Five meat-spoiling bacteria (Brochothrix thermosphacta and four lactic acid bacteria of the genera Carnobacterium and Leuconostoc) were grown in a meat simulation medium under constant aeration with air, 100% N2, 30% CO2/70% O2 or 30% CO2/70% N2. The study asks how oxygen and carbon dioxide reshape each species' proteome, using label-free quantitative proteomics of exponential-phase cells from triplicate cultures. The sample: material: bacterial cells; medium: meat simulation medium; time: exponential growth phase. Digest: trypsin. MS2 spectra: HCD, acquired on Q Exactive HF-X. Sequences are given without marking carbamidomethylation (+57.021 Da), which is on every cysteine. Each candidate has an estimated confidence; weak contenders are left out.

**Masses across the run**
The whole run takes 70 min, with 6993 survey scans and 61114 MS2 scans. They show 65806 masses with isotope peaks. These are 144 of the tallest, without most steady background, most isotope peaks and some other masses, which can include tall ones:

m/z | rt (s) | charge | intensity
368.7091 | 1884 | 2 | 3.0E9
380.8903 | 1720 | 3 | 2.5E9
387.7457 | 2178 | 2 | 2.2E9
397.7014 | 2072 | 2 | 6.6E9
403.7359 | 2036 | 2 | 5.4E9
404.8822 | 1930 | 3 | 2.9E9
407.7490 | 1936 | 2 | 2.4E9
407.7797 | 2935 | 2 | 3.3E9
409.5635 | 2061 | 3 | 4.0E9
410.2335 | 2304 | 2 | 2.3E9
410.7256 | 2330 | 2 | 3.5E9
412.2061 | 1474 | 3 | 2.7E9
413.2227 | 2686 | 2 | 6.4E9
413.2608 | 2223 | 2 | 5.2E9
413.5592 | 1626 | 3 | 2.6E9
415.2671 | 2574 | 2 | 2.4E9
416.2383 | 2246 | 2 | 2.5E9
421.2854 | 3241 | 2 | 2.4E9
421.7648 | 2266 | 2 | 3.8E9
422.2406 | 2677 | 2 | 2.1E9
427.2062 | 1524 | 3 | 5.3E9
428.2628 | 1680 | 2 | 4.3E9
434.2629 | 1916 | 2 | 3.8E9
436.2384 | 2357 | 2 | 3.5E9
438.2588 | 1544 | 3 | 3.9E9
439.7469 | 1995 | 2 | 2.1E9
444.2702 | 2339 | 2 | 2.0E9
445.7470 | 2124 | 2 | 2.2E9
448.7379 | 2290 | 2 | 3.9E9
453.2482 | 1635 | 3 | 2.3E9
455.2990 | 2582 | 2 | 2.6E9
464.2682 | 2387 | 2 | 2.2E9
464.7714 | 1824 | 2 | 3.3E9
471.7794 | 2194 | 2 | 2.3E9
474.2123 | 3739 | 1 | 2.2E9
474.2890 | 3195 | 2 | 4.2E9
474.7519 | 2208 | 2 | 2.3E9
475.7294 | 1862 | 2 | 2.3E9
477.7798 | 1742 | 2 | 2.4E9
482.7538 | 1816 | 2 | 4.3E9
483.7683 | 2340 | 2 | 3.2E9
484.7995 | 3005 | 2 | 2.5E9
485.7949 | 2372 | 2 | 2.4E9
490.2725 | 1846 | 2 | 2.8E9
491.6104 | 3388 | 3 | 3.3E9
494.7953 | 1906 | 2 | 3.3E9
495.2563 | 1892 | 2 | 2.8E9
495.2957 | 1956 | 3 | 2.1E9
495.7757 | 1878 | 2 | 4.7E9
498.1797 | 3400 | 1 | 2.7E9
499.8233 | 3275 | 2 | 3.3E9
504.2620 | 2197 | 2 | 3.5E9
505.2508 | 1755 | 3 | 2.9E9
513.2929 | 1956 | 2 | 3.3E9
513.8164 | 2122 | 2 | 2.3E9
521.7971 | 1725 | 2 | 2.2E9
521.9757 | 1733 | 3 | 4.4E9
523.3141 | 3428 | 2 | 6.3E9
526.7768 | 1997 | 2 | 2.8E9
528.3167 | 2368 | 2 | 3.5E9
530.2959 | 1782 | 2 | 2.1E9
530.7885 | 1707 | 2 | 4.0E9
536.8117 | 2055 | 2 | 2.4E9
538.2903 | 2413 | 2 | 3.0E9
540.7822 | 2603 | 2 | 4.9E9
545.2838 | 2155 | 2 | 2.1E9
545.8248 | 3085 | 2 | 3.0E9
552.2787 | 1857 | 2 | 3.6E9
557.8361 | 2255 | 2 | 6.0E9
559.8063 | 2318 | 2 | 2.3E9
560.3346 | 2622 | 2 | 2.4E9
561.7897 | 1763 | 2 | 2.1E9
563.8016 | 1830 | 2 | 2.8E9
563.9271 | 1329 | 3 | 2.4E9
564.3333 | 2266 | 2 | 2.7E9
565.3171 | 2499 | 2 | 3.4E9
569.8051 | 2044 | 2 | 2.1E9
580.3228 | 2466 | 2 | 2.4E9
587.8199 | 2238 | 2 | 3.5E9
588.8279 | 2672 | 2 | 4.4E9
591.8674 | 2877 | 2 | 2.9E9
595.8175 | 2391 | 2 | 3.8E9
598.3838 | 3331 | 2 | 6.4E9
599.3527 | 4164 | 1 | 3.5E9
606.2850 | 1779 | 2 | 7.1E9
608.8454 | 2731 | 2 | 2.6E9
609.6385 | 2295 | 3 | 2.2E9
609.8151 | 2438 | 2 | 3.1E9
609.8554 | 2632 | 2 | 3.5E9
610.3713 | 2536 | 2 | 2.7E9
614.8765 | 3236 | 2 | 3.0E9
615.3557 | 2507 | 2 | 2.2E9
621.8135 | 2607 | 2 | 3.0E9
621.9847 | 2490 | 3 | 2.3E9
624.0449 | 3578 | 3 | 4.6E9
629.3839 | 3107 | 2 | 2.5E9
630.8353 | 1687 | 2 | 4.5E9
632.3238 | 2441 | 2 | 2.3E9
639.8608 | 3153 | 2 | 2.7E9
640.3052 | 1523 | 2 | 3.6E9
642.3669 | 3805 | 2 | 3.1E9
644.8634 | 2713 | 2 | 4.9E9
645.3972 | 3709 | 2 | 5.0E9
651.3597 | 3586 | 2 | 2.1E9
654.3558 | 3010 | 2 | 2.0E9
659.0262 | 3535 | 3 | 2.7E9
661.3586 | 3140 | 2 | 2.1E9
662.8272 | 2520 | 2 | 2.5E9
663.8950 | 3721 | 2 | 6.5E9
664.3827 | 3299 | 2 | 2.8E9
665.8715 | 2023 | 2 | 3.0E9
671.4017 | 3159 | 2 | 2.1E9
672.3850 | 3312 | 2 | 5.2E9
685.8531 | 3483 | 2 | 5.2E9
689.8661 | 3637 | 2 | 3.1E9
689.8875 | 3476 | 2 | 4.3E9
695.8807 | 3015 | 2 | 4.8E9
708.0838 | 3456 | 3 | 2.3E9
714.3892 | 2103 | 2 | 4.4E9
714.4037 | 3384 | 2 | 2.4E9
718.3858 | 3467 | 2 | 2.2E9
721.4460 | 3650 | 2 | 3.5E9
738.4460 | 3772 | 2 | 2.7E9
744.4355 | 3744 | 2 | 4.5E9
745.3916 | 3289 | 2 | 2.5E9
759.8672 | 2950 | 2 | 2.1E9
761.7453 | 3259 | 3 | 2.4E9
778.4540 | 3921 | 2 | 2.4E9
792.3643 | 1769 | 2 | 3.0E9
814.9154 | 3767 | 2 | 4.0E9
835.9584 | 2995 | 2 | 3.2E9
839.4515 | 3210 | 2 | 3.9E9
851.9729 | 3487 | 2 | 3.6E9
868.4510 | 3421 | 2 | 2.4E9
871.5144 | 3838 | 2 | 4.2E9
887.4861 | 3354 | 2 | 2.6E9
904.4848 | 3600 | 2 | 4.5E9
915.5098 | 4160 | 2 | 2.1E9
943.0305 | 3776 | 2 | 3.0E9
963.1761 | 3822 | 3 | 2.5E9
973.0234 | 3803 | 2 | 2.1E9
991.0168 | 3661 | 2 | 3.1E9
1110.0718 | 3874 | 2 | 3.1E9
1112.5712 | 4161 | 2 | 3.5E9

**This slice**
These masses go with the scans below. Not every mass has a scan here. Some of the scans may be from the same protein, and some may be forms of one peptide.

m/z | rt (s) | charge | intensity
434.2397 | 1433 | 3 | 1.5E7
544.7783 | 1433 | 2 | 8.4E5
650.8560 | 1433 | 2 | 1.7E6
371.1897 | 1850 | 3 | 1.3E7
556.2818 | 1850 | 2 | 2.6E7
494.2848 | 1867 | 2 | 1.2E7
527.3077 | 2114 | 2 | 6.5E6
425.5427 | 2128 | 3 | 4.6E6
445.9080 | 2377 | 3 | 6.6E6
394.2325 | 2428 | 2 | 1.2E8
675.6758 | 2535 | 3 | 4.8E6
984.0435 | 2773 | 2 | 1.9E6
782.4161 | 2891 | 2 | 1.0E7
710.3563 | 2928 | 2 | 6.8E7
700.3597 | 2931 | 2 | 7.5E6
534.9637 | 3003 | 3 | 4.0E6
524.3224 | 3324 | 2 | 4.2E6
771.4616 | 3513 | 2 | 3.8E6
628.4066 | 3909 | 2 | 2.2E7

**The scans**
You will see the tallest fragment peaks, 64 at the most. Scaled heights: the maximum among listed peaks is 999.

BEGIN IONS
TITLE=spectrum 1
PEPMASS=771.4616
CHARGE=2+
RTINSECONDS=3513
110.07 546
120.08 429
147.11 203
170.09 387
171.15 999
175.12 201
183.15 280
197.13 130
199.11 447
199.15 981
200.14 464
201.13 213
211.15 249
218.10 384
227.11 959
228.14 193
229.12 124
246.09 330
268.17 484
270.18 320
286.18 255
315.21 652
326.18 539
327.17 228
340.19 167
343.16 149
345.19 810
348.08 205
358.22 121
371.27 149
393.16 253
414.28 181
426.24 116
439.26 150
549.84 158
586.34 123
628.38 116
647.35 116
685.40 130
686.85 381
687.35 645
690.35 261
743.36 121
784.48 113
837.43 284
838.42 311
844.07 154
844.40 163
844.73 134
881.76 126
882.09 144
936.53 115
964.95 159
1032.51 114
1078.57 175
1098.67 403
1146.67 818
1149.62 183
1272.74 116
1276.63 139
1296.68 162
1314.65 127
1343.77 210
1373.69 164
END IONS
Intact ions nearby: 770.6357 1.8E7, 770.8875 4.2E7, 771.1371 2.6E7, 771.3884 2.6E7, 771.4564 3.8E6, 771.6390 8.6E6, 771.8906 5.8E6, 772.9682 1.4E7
Marked peaks: Imm-F = 120.08 | y1 = 147.11 | a2 = 171.15 | b2 = 199.15 | y2-18 = 200.14 | y2-17 = 201.13 | internal VPA = 268.17 | b3 = 270.18 | y3 = 315.21 | internal ASSP = 343.16 | internal PFL = 358.22 | y4 = 414.28 | b5-18 = 426.24 | y10(2+) = 549.84 | internal PFLLD = 586.34 | y6 = 628.38 | internal PFLLDV = 685.40 | y10 = 1098.67 | y12 = 1272.74 | y13 = 1343.77
Proposed peptides:
1. VVASSPFLLDVVPAK - confident
Source protein: DUF1116 domain-containing protein (MX635_05365, A0AAW8R8Z6)

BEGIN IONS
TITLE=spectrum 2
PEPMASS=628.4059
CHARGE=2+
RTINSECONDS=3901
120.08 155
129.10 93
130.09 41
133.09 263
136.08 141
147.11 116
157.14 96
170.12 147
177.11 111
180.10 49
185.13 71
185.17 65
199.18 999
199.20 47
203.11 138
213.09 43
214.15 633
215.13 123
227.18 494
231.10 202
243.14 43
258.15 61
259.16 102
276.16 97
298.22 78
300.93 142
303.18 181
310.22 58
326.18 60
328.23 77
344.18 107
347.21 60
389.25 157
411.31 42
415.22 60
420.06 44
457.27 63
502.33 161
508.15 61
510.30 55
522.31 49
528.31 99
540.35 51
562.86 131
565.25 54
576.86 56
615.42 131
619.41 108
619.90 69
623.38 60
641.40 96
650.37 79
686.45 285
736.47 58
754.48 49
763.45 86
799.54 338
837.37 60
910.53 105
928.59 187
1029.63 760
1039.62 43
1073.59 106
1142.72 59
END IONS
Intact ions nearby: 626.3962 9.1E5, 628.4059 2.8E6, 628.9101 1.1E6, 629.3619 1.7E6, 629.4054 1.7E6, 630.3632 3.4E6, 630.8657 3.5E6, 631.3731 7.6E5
Marked peaks: y1-18 = 129.10 | y1-17 = 130.09 | y1 = 147.11 | a2 = 199.18 | internal TE-28 = 203.11 | internal TE-18 = 213.09 | b2 = 227.18 | internal TE = 231.10 | internal EL = 243.14 | y2-18 = 258.15 | y2 = 276.16 | internal LAL = 298.22 | b3-18 = 310.22 | internal LTE-18 = 326.18 | b3 = 328.23 | internal LTE = 344.18 | y3 = 389.25 | internal TELA = 415.22 | b4 = 457.27 | y4 = 502.33 | y10-18(2+) = 562.86 | y5 = 615.42 | prec-18(2+) = 619.41 | b6-18 = 623.38 | b6 = 641.40 | y6 = 686.45 | b7-18 = 736.47 | b7 = 754.48 | y7 = 799.54 | y8 = 928.59 | y9 = 1029.63 | y10 = 1142.72
Proposed peptides:
1. LLTELALLLEK - confident
Source protein: YicC family protein (CKN69_10890, A0A7Z8CYK5)
Probably co-isolated: AIYFLQIFSR, 2+, precursor 629.36. Ions: b2 = 185.13 | y4 = 522.31 | y5 = 650.37 | y6 = 763.45 | y7 = 910.53 | y8 = 1073.59

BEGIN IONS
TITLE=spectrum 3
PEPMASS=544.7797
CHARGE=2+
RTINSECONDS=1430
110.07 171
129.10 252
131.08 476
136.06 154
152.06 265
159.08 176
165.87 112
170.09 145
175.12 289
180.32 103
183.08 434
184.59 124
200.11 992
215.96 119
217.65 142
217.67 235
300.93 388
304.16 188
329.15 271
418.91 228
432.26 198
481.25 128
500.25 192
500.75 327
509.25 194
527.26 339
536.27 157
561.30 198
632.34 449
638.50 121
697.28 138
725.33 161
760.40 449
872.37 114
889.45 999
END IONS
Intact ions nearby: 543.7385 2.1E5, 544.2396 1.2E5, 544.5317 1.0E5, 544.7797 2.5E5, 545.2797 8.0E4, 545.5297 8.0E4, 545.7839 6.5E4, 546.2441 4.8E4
Marked peaks: y1 = 175.12 | b2-17 = 183.08 | b2 = 200.11 | y2 = 304.16 | b3 = 329.15 | y3 = 432.26 | y8-18(2+) = 500.25 | y8-17(2+) = 500.75 | y8(2+) = 509.25 | prec-17(2+) = 536.27 | y4 = 561.30 | y5 = 632.34 | y6 = 760.40 | y7 = 889.45
Proposed peptides:
1. AQEQAEKER - confident
Source protein: DUF1351 domain-containing protein (MX635_06125, A0AAW8RAS7)

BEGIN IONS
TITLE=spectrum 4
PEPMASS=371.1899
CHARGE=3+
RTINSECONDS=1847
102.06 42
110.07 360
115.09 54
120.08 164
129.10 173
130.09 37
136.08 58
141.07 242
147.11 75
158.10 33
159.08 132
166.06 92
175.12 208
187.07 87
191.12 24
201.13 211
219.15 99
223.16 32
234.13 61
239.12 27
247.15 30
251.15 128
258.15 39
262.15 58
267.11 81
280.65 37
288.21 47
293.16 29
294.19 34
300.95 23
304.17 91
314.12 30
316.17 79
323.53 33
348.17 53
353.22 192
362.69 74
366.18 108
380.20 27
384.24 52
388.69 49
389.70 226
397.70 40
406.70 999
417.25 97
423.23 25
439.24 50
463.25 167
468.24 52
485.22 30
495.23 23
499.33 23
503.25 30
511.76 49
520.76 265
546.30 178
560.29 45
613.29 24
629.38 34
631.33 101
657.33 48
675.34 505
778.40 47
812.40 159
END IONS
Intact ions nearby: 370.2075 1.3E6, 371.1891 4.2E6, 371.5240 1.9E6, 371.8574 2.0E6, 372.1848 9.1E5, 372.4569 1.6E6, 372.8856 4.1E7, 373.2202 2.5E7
Marked peaks: Imm-E = 102.06 | Imm-H = 110.07 | y1-17 = 158.10 | a2 = 159.08 | y1 = 175.12 | b2 = 187.07 | internal IH-28 = 223.16 | internal HE-28 = 239.12 | internal IH = 251.15 | internal HE = 267.11 | y2 = 304.17 | internal DIH = 366.18 | internal IHE = 380.20 | y6-18(2+) = 397.70 | y6(2+) = 406.70 | y3 = 417.25 | y7(2+) = 463.25 | internal DIHE = 495.23 | y8-18(2+) = 511.76 | y8(2+) = 520.76 | y4 = 546.30 | y5-18 = 657.33 | y5 = 675.34 | y6 = 812.40
Proposed peptides:
1. ADIHEELER - confident
Source protein: YicC family protein (CKN69_10890, A0A7Z8CYK5)

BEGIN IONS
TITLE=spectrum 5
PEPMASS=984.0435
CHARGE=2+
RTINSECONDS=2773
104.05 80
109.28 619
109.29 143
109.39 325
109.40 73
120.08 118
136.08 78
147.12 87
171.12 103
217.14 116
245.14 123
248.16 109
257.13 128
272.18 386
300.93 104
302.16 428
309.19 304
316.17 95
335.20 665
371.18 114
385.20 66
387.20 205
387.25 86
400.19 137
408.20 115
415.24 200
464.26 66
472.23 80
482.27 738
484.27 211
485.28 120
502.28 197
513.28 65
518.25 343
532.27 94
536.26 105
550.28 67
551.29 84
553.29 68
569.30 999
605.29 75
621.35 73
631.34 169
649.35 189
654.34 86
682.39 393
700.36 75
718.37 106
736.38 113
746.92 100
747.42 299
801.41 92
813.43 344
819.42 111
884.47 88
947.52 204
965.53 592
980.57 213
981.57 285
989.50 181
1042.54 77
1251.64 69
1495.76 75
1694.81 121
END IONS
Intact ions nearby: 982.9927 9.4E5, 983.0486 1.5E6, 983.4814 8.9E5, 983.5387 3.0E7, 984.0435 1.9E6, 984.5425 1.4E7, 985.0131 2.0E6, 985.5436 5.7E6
Marked peaks: Imm-M = 104.05 | Imm-F = 120.08 | y1 = 147.12 | b2 = 171.12 | b3 = 302.16 | internal AML = 316.17 | a4 = 387.25 | b4 = 415.24 | internal FSTK = 464.26 | b5-18 = 484.27 | b5 = 502.28 | a6 = 621.35 | b6-18 = 631.34 | b6 = 649.35 | b7-18 = 718.37 | b7 = 736.38 | b8-18 = 819.42 | b9-18 = 947.52 | b9 = 965.53
Proposed peptides:
1. VAMLSFSTKGSAKSPLVDK via the M+1 peak - likely
Source protein: Phosphate acetyltransferase (pta, A0AB35FYY9, Leuconostoc gelidum), if the peptide is right

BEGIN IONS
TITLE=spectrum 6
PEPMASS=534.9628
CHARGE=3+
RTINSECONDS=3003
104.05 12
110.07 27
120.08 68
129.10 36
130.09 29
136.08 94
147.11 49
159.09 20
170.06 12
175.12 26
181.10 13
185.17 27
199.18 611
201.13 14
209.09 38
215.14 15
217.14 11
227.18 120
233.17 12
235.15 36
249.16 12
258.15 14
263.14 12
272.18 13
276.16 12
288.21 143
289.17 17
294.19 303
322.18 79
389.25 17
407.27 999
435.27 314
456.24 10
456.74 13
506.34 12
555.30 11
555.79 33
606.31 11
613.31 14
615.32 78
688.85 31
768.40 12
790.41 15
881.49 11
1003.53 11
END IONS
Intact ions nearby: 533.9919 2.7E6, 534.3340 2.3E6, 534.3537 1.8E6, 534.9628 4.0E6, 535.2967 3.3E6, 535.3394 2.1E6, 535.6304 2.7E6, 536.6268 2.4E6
Marked peaks: Imm-H = 110.07 | Imm-F = 120.08 | y1-18 = 129.10 | y1-17 = 130.09 | Imm-Y = 136.08 | y1 = 147.11 | a2 = 199.18 | b2 = 227.18 | y2-18 = 258.15 | y2 = 276.16 | y3 = 389.25 | y10-18(2+) = 606.31 | y10(2+) = 615.32 | y11(2+) = 688.85 | y6 = 790.41 | y8 = 1003.53
Proposed peptides:
1. LIFPENVHTYLEK - confident
Source protein: Alpha/beta hydrolase (CKN69_05910, A0A7Z8D0S2)

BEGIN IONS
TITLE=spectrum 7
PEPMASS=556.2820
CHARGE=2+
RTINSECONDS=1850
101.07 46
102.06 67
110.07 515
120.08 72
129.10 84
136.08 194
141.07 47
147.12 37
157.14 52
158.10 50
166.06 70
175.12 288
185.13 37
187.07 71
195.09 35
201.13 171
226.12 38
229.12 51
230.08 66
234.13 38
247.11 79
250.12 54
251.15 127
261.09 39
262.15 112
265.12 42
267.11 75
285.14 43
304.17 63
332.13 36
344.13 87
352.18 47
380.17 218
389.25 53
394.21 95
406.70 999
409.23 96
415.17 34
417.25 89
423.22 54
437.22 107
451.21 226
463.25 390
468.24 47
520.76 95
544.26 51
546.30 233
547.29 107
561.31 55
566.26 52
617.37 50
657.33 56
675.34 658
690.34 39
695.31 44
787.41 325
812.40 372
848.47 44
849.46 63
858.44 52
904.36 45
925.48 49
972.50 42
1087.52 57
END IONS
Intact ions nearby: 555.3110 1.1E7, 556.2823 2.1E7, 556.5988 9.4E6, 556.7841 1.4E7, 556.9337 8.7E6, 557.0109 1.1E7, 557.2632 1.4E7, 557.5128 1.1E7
The same neutral mass as scan 4, in a different charge state and at about the same time. Recurring here: scan 4's y2, y3, y4, y5, y6, y6(2+), y7(2+) and y8(2+).
Marked peaks: Imm-E = 102.06 | Imm-H = 110.07 | y1-17 = 158.10 | y1 = 175.12 | b2 = 187.07 | internal DI-28 = 201.13 | internal DI = 229.12 | internal IH = 251.15 | internal HE = 267.11 | y2 = 304.17 | y6(2+) = 406.70 | a4 = 409.23 | y3 = 417.25 | b4 = 437.22 | y7(2+) = 463.25 | y8(2+) = 520.76 | y4 = 546.30 | b5 = 566.26 | y5-18 = 657.33 | y5 = 675.34 | b6 = 695.31 | y6 = 812.40 | y7 = 925.48
Proposed peptides:
1. ADIHEELER - confident
Source protein: YicC family protein (CKN69_10890, A0A7Z8CYK5)

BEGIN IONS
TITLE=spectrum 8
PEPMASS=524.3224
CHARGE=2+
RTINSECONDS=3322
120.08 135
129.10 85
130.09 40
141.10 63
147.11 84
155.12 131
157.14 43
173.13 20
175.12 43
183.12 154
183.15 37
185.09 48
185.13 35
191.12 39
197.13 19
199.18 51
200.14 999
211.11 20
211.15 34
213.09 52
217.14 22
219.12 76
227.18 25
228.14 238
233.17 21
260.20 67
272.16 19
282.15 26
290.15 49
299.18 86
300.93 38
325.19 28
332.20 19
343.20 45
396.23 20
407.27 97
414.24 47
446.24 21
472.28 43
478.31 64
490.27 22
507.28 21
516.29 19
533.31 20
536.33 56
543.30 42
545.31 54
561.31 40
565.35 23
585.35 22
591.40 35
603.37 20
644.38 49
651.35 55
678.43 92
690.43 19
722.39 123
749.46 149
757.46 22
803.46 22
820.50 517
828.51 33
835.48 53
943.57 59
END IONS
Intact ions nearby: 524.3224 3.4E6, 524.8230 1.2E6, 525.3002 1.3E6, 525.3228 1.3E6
Marked peaks: Imm-F = 120.08 | y1-18 = 129.10 | y1-17 = 130.09 | y1 = 147.11 | internal IA-28 = 157.14 | internal IA = 185.13 | internal AF-28 = 191.12 | a2 = 200.14 | b2-17 = 211.11 | internal AF = 219.12 | b2 = 228.14 | y2 = 260.20 | internal ASL = 272.16 | b3-17 = 282.15 | b3 = 299.18 | internal LAF = 332.20 | internal IAAS = 343.20 | y3 = 407.27 | y4 = 478.31 | y5 = 591.40 | y6 = 678.43 | y7 = 749.46 | y8 = 820.50
Proposed peptides:
1. NIAASLAFLK - confident
Source protein: DUF1116 domain-containing protein (MX635_05365, A0AAW8R8Z6)

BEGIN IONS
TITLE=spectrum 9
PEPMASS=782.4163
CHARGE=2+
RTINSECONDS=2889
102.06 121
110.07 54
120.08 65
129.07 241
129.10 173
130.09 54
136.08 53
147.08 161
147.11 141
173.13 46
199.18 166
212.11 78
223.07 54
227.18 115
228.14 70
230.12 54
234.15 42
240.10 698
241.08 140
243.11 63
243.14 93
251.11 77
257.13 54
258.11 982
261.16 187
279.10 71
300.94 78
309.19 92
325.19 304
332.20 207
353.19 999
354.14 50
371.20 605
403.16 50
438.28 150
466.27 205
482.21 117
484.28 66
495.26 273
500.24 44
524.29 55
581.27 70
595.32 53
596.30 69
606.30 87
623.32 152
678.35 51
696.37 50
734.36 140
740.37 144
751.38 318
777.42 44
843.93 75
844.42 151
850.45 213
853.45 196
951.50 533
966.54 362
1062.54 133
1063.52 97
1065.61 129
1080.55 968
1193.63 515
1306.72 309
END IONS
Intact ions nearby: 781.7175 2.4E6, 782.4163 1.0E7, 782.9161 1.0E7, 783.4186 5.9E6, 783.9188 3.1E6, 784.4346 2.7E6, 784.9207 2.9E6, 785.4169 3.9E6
Marked peaks: a1 = 102.06 | y1-18 = 129.10 | y1-17 = 130.09 | Imm-Y = 136.08 | y1 = 147.11 | internal LI-28 = 199.18 | internal LI = 227.18 | internal VQ = 228.14 | a2 = 230.12 | b2-18 = 240.10 | b2-17 = 241.08 | internal IE = 243.14 | internal QQ = 257.13 | b2 = 258.11 | y2 = 261.16 | y3 = 332.20 | b3-18 = 353.19 | b3 = 371.20 | b4-18 = 466.27 | b4 = 484.28 | y4 = 495.26 | b5-18 = 595.32 | b5-17 = 596.30 | y5-17 = 606.30 | y5 = 623.32 | b6-18 = 696.37 | y6-17 = 734.36 | y6 = 751.38 | y7 = 850.45 | y8 = 951.50 | y9-18 = 1062.54 | y9-17 = 1063.52 | y9 = 1080.55 | y10 = 1193.63 | y11 = 1306.72
Proposed peptides:
1. EQLIETVQQYANK - confident
Source protein: DUF1351 domain-containing protein (MX635_06125, A0AAW8RAS7)
Probably co-isolated: EQNQVLLTDTTFR, 2+, precursor 782.91. Ions: y4 = 524.29 | y6 = 740.37 | y7 = 853.45 | y8 = 966.54 | y9 = 1065.61

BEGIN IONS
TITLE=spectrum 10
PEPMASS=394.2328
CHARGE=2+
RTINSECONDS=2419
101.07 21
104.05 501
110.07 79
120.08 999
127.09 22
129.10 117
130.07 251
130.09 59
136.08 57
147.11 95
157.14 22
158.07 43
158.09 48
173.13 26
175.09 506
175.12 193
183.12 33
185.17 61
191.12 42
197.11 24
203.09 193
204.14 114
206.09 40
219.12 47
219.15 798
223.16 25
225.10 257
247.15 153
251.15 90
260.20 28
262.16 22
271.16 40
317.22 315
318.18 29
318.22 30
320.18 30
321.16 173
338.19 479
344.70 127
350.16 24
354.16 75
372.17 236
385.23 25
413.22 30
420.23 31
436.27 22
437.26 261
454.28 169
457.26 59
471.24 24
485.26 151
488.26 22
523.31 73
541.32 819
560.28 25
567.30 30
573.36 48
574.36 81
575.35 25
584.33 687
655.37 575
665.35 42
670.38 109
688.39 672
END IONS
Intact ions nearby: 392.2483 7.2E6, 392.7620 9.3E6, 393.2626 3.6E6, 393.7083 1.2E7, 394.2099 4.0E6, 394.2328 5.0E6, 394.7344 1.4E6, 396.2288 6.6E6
Marked peaks: Imm-H = 110.07 | y1-18 = 129.10 | y1-17 = 130.09 | Imm-Y = 136.08 | y1 = 147.11 | y2 = 204.14 | a2 = 223.16 | b2 = 251.15 | prec-18(2+) = 385.23 | a4 = 457.26 | b4 = 485.26 | b5 = 584.33
Proposed peptides:
1. HIYAVGK - unlikely
Source protein: Bifunctional oligoribonuclease/PAP phosphatase NrnA (KII88_03330, A0AB35FY30, Leuconostoc gelidum), if the peptide is right

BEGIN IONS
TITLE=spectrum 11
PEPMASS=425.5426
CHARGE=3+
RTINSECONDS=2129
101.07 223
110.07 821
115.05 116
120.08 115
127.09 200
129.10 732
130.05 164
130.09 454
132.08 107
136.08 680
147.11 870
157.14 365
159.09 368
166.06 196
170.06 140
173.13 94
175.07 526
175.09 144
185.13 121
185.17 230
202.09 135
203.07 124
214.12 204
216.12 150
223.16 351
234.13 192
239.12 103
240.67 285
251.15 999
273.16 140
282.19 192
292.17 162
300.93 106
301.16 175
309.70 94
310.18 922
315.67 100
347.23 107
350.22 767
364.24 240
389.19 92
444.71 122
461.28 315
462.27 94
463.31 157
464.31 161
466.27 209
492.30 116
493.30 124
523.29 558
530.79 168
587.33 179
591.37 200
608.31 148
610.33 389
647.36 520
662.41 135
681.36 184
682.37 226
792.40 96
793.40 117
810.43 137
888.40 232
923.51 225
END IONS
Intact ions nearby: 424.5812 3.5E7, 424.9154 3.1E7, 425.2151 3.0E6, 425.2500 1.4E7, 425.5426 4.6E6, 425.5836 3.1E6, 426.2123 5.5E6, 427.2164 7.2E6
Marked peaks: Imm-H = 110.07 | Imm-F = 120.08 | a2 = 157.14 | b2 = 185.13 | y7(2+) = 444.71 | y7 = 888.40
Proposed peptides:
1. AIAMGDEFHQR - possible
Source protein: DUF1116 domain-containing protein (MX635_05365, A0AAW8R8Z6), if the peptide is right

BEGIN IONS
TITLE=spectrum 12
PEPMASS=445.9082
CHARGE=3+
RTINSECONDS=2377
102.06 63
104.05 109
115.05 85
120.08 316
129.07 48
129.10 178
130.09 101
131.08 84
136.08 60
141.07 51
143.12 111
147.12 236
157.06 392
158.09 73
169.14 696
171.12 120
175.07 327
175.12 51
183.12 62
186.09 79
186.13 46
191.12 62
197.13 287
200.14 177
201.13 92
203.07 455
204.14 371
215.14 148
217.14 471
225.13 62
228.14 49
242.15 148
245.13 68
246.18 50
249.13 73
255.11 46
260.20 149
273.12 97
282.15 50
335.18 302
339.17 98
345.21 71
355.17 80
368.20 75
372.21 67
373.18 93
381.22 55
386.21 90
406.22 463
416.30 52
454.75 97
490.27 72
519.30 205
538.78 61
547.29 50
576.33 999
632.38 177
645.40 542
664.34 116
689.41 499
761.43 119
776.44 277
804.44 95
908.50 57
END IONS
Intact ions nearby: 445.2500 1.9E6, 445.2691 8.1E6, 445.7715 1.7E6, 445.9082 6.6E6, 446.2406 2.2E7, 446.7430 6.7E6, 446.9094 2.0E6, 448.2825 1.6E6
Marked peaks: a1 = 102.06 | Imm-F = 120.08 | y1-18 = 129.10 | y1-17 = 130.09 | y1 = 147.12 | y3-17(2+) = 200.14 | a2 = 215.14 | b2-18 = 225.13 | b3-18 = 339.17 | y6-18(2+) = 372.21 | y6(2+) = 381.22 | y3 = 416.30 | y7(2+) = 454.75 | y8(2+) = 490.27 | y9-17(2+) = 538.78 | y9(2+) = 547.29 | y5 = 632.38 | y6 = 761.43 | y7 = 908.50
Proposed peptides:
1. ELNAFESEIRK - confident
Source protein: YicC family protein (CKN69_10890, A0A7Z8CYK5)

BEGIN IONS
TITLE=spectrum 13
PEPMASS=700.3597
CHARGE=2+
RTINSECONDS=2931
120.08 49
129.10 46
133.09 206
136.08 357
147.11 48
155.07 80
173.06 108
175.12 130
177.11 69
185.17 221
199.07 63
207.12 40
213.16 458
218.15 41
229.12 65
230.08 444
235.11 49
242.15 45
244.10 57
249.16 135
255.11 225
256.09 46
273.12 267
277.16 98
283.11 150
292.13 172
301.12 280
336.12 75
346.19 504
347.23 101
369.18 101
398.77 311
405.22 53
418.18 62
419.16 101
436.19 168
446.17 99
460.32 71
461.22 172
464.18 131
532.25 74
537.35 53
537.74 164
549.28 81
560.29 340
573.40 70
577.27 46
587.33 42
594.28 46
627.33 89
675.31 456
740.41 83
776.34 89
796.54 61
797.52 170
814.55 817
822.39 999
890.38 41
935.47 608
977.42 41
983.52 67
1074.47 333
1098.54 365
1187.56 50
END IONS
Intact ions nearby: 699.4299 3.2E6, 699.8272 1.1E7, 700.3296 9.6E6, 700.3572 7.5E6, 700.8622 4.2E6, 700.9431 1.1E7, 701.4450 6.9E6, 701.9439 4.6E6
Marked peaks: y1 = 175.12 | b2 = 229.12 | y2-17 = 273.12 | y5 = 627.33 | y6 = 740.41 | y8 = 983.52
Proposed peptides:
1. IDSTGWLSHLDR - probable
Source protein: DUF1351 domain-containing protein (MX635_06125, A0AAW8RAS7)
Probably co-isolated: GDGAYLFDVDGNR, 2+, precursor 699.83. Ions: b2 = 173.06 | b3 = 230.08 | b4 = 301.12 | y3 = 346.19 | y4 = 461.22 | b5 = 464.18 | y5 = 560.29 | b6 = 577.27 | y6 = 675.31 | y7 = 822.39 | y8 = 935.47 | y9 = 1098.54

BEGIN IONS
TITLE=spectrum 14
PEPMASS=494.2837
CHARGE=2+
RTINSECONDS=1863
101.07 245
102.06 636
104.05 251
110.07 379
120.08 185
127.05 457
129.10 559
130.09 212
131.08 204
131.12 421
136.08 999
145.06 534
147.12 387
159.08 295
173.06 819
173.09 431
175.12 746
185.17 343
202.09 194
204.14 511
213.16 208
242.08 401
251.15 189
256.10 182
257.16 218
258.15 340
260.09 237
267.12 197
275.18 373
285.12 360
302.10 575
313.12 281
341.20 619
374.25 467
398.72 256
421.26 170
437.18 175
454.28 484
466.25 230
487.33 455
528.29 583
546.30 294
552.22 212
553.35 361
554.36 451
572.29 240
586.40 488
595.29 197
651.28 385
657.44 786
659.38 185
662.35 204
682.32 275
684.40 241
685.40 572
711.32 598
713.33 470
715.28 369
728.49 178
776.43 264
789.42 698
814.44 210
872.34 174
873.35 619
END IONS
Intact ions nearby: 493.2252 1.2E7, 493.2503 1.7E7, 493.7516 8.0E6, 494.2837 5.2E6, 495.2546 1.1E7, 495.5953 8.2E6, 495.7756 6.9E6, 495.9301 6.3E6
Marked peaks: Imm-Q = 101.07 | y1-18 = 129.10 | y1-17 = 130.09 | a2 = 145.06 | y1 = 147.12 | b2 = 173.06 | b3-18 = 242.08 | y2-18 = 257.16 | y2-17 = 258.15 | b3 = 260.09 | y2 = 275.18 | b4-18 = 313.12 | y3 = 374.25 | y4 = 487.33 | y5 = 586.40 | y6 = 657.44
Proposed peptides:
1. GDSAAVIVQK - confident
Source protein: DUF1351 domain-containing protein (MX635_06125, A0AAW8RAS7)

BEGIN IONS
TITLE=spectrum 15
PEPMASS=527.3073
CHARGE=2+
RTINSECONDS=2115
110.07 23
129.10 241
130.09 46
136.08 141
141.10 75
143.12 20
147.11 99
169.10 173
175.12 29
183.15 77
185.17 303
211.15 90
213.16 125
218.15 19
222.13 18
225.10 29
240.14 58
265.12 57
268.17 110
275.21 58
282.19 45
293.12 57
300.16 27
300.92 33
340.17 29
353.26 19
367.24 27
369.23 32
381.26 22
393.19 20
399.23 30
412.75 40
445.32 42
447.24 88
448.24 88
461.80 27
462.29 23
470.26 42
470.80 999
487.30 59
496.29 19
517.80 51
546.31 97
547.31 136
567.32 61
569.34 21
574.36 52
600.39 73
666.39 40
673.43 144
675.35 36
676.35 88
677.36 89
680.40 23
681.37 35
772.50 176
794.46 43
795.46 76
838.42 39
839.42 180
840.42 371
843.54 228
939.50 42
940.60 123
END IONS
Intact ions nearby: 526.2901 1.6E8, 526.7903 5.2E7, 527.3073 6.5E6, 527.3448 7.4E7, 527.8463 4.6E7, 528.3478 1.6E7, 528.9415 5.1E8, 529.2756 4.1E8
Marked peaks: Imm-H = 110.07 | y1 = 175.12 | y6(2+) = 369.23 | y7(2+) = 412.75 | y8(2+) = 470.26 | y4 = 487.30 | prec-18(2+) = 517.80 | y5 = 600.39
Proposed peptides:
1. LDSHLAQLR via the M+1 peak - probable
Source protein: YicC family protein (CKN69_10890, A0A7Z8CYK5)

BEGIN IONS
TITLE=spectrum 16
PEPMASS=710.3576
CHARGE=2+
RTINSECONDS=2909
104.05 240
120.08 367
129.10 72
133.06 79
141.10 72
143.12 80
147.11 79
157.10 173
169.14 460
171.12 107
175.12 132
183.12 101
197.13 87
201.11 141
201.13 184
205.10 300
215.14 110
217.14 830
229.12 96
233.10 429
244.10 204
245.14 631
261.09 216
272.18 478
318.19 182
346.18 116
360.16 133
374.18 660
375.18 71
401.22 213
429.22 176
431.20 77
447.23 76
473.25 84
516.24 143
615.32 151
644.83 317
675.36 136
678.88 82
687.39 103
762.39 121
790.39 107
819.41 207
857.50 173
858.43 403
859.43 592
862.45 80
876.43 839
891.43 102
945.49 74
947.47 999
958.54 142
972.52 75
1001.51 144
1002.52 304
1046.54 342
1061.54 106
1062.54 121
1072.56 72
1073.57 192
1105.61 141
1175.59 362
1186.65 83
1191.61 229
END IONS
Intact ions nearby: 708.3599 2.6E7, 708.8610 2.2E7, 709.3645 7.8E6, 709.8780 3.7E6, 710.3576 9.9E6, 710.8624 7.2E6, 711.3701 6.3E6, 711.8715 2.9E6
Marked peaks: Imm-M = 104.05 | Imm-F = 120.08 | internal VA-28 = 143.12 | internal VA = 171.12 | y1 = 175.12 | a2 = 217.14 | internal ME-28 = 233.10 | b2 = 245.14 | internal ME = 261.09 | y2 = 272.18 | a3 = 346.18 | internal MEV = 360.16 | b3 = 374.18 | y3 = 401.22 | internal MEVA = 431.20 | b4 = 473.25 | y5 = 615.32 | y6 = 762.39 | y7 = 819.41 | y8 = 876.43 | y9 = 947.47 | y10 = 1046.54 | y11 = 1175.59
Proposed peptides:
1. LMEVAGGFVDEPR - confident
Source protein: YicC family protein (CKN69_10890, A0A7Z8CYK5)

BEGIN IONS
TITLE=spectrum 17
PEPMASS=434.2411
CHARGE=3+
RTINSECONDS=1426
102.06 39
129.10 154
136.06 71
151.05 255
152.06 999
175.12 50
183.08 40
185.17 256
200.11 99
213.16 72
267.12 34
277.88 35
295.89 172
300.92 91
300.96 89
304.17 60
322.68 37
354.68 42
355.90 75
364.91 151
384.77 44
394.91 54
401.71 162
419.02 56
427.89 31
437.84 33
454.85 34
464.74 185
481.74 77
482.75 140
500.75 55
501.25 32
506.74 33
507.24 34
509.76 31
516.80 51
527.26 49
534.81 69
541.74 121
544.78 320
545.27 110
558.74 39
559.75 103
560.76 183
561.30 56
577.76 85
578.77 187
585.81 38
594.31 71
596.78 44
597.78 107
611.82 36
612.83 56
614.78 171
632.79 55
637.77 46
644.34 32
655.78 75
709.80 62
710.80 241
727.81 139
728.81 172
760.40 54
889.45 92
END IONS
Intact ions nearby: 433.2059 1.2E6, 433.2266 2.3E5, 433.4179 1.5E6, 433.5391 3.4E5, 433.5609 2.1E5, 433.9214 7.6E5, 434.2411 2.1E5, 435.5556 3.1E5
Relative to scan 3, the neutral mass is about 212.16 Da heavier. The two peak together, so the shorter may have broken off the longer in the ion source. The peaks in common include that scan's y1, y2, y4, y6 and y7.
Marked peaks: Imm-E = 102.06 | y1 = 175.12 | a2 = 185.17 | b2 = 213.16 | y2 = 304.17 | y8-17(2+) = 500.75 | y9(2+) = 544.78 | y4 = 561.30 | y10(2+) = 594.31 | y6 = 760.40 | y7 = 889.45
Proposed peptides:
1. LVAQEQAEKER - confident
Source protein: DUF1351 domain-containing protein (MX635_06125, A0AAW8RAS7)

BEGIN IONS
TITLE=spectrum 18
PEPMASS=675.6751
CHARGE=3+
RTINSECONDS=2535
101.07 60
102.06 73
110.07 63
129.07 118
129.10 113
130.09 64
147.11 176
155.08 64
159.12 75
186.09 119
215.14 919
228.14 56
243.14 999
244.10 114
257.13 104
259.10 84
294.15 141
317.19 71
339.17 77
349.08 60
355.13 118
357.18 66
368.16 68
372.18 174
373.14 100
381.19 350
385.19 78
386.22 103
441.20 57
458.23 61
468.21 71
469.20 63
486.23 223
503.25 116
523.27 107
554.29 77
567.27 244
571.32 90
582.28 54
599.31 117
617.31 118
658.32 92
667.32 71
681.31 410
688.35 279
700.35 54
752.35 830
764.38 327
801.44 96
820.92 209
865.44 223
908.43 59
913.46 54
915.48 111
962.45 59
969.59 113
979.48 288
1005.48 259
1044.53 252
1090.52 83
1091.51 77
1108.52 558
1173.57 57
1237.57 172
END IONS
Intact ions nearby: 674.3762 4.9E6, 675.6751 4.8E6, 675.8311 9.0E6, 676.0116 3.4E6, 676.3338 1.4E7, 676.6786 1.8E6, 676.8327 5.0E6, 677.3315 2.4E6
Marked peaks: a2 = 101.07 | Imm-E = 102.06 | Imm-H = 110.07 | b2 = 129.07 | y1-18 = 129.10 | y1-17 = 130.09 | y1 = 147.11 | b4 = 257.13 | b5-17 = 368.16 | b5 = 385.19 | b14-17(2+) = 599.31 | y12(2+) = 700.35 | y14(2+) = 764.38 | y15(2+) = 820.92 | y7 = 908.43 | y17(2+) = 913.46 | y8 = 1005.48
Proposed peptides:
1. AGAGQIGAGTVHPPVECFEK - probable
Source protein: DUF1116 domain-containing protein (MX635_05365, A0AAW8R8Z6)
Probably co-isolated: IEENLANWSM(ox)K, 2+, precursor 675.83. Ions: b2 = 243.14 | y2 = 294.15 | b3 = 372.18 | y3 = 381.19 | b4 = 486.23 | y4 = 567.27 | y5 = 681.31 | y6 = 752.35 | y7 = 865.44 | y8 = 979.48 | y9 = 1108.52 | y10 = 1237.57

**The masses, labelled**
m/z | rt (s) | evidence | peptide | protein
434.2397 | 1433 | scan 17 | LVAQEQAEKER | DUF1351 domain-containing protein (A0AAW8RAS7)
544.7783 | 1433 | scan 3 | AQEQAEKER | DUF1351 domain-containing protein (A0AAW8RAS7)
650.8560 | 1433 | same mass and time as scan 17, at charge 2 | LVAQEQAEKER | DUF1351 domain-containing protein (A0AAW8RAS7)
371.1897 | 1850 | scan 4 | ADIHEELER | YicC family protein (A0A7Z8CYK5)
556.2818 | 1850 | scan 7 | ADIHEELER | YicC family protein (A0A7Z8CYK5)
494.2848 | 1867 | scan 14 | GDSAAVIVQK | DUF1351 domain-containing protein (A0AAW8RAS7)
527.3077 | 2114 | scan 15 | LDSHLAQLR via the M+1 peak | YicC family protein (A0A7Z8CYK5)
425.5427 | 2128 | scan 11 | AIAMGDEFHQR (uncertain) | DUF1116 domain-containing protein (A0AAW8R8Z6), if the peptide is right
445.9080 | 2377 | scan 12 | ELNAFESEIRK | YicC family protein (A0A7Z8CYK5)
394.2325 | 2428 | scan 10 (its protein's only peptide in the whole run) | HIYAVGK (only a guess) | Bifunctional oligoribonuclease/PAP phosphatase NrnA (A0AB35FY30), if the peptide is right (rests on one peptide)
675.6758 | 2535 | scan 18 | AGAGQIGAGTVHPPVECFEK | DUF1116 domain-containing protein (A0AAW8R8Z6)
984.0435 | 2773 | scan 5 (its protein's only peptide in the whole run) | VAMLSFSTKGSAKSPLVDK via the M+1 peak (uncertain) | pta, if the peptide is right (rests on one peptide)
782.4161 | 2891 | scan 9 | EQLIETVQQYANK | DUF1351 domain-containing protein (A0AAW8RAS7)
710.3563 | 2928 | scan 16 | LMEVAGGFVDEPR | YicC family protein (A0A7Z8CYK5)
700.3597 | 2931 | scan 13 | IDSTGWLSHLDR | DUF1351 domain-containing protein (A0AAW8RAS7)
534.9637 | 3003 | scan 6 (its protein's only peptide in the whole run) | LIFPENVHTYLEK | Alpha/beta hydrolase (A0A7Z8D0S2) (rests on one peptide)
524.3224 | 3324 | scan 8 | NIAASLAFLK | DUF1116 domain-containing protein (A0AAW8R8Z6)
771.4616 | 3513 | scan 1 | VVASSPFLLDVVPAK | DUF1116 domain-containing protein (A0AAW8R8Z6)
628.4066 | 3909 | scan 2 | LLTELALLLEK | YicC family protein (A0A7Z8CYK5)

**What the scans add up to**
- Scans 1, 8 and 18: 3 peptides of DUF1116 domain-containing protein (MX635_05365, A0AAW8R8Z6). These scans cover residues 17-31, 190-199 and 388-407 of its 420 residues. Scan 11 may belong here too.
- Scans 2, 4, 7, 12, 15 and 16: 5 peptides of YicC family protein (CKN69_10890, A0A7Z8CYK5). These scans cover residues 37-47 and 191-232 of its 290 residues.
- Scans 3, 9, 13, 14 and 17: 5 peptides of DUF1351 domain-containing protein (MX635_06125, A0AAW8RAS7). These scans cover residues 26-38, 189-210 and 240-250 of its 257 residues.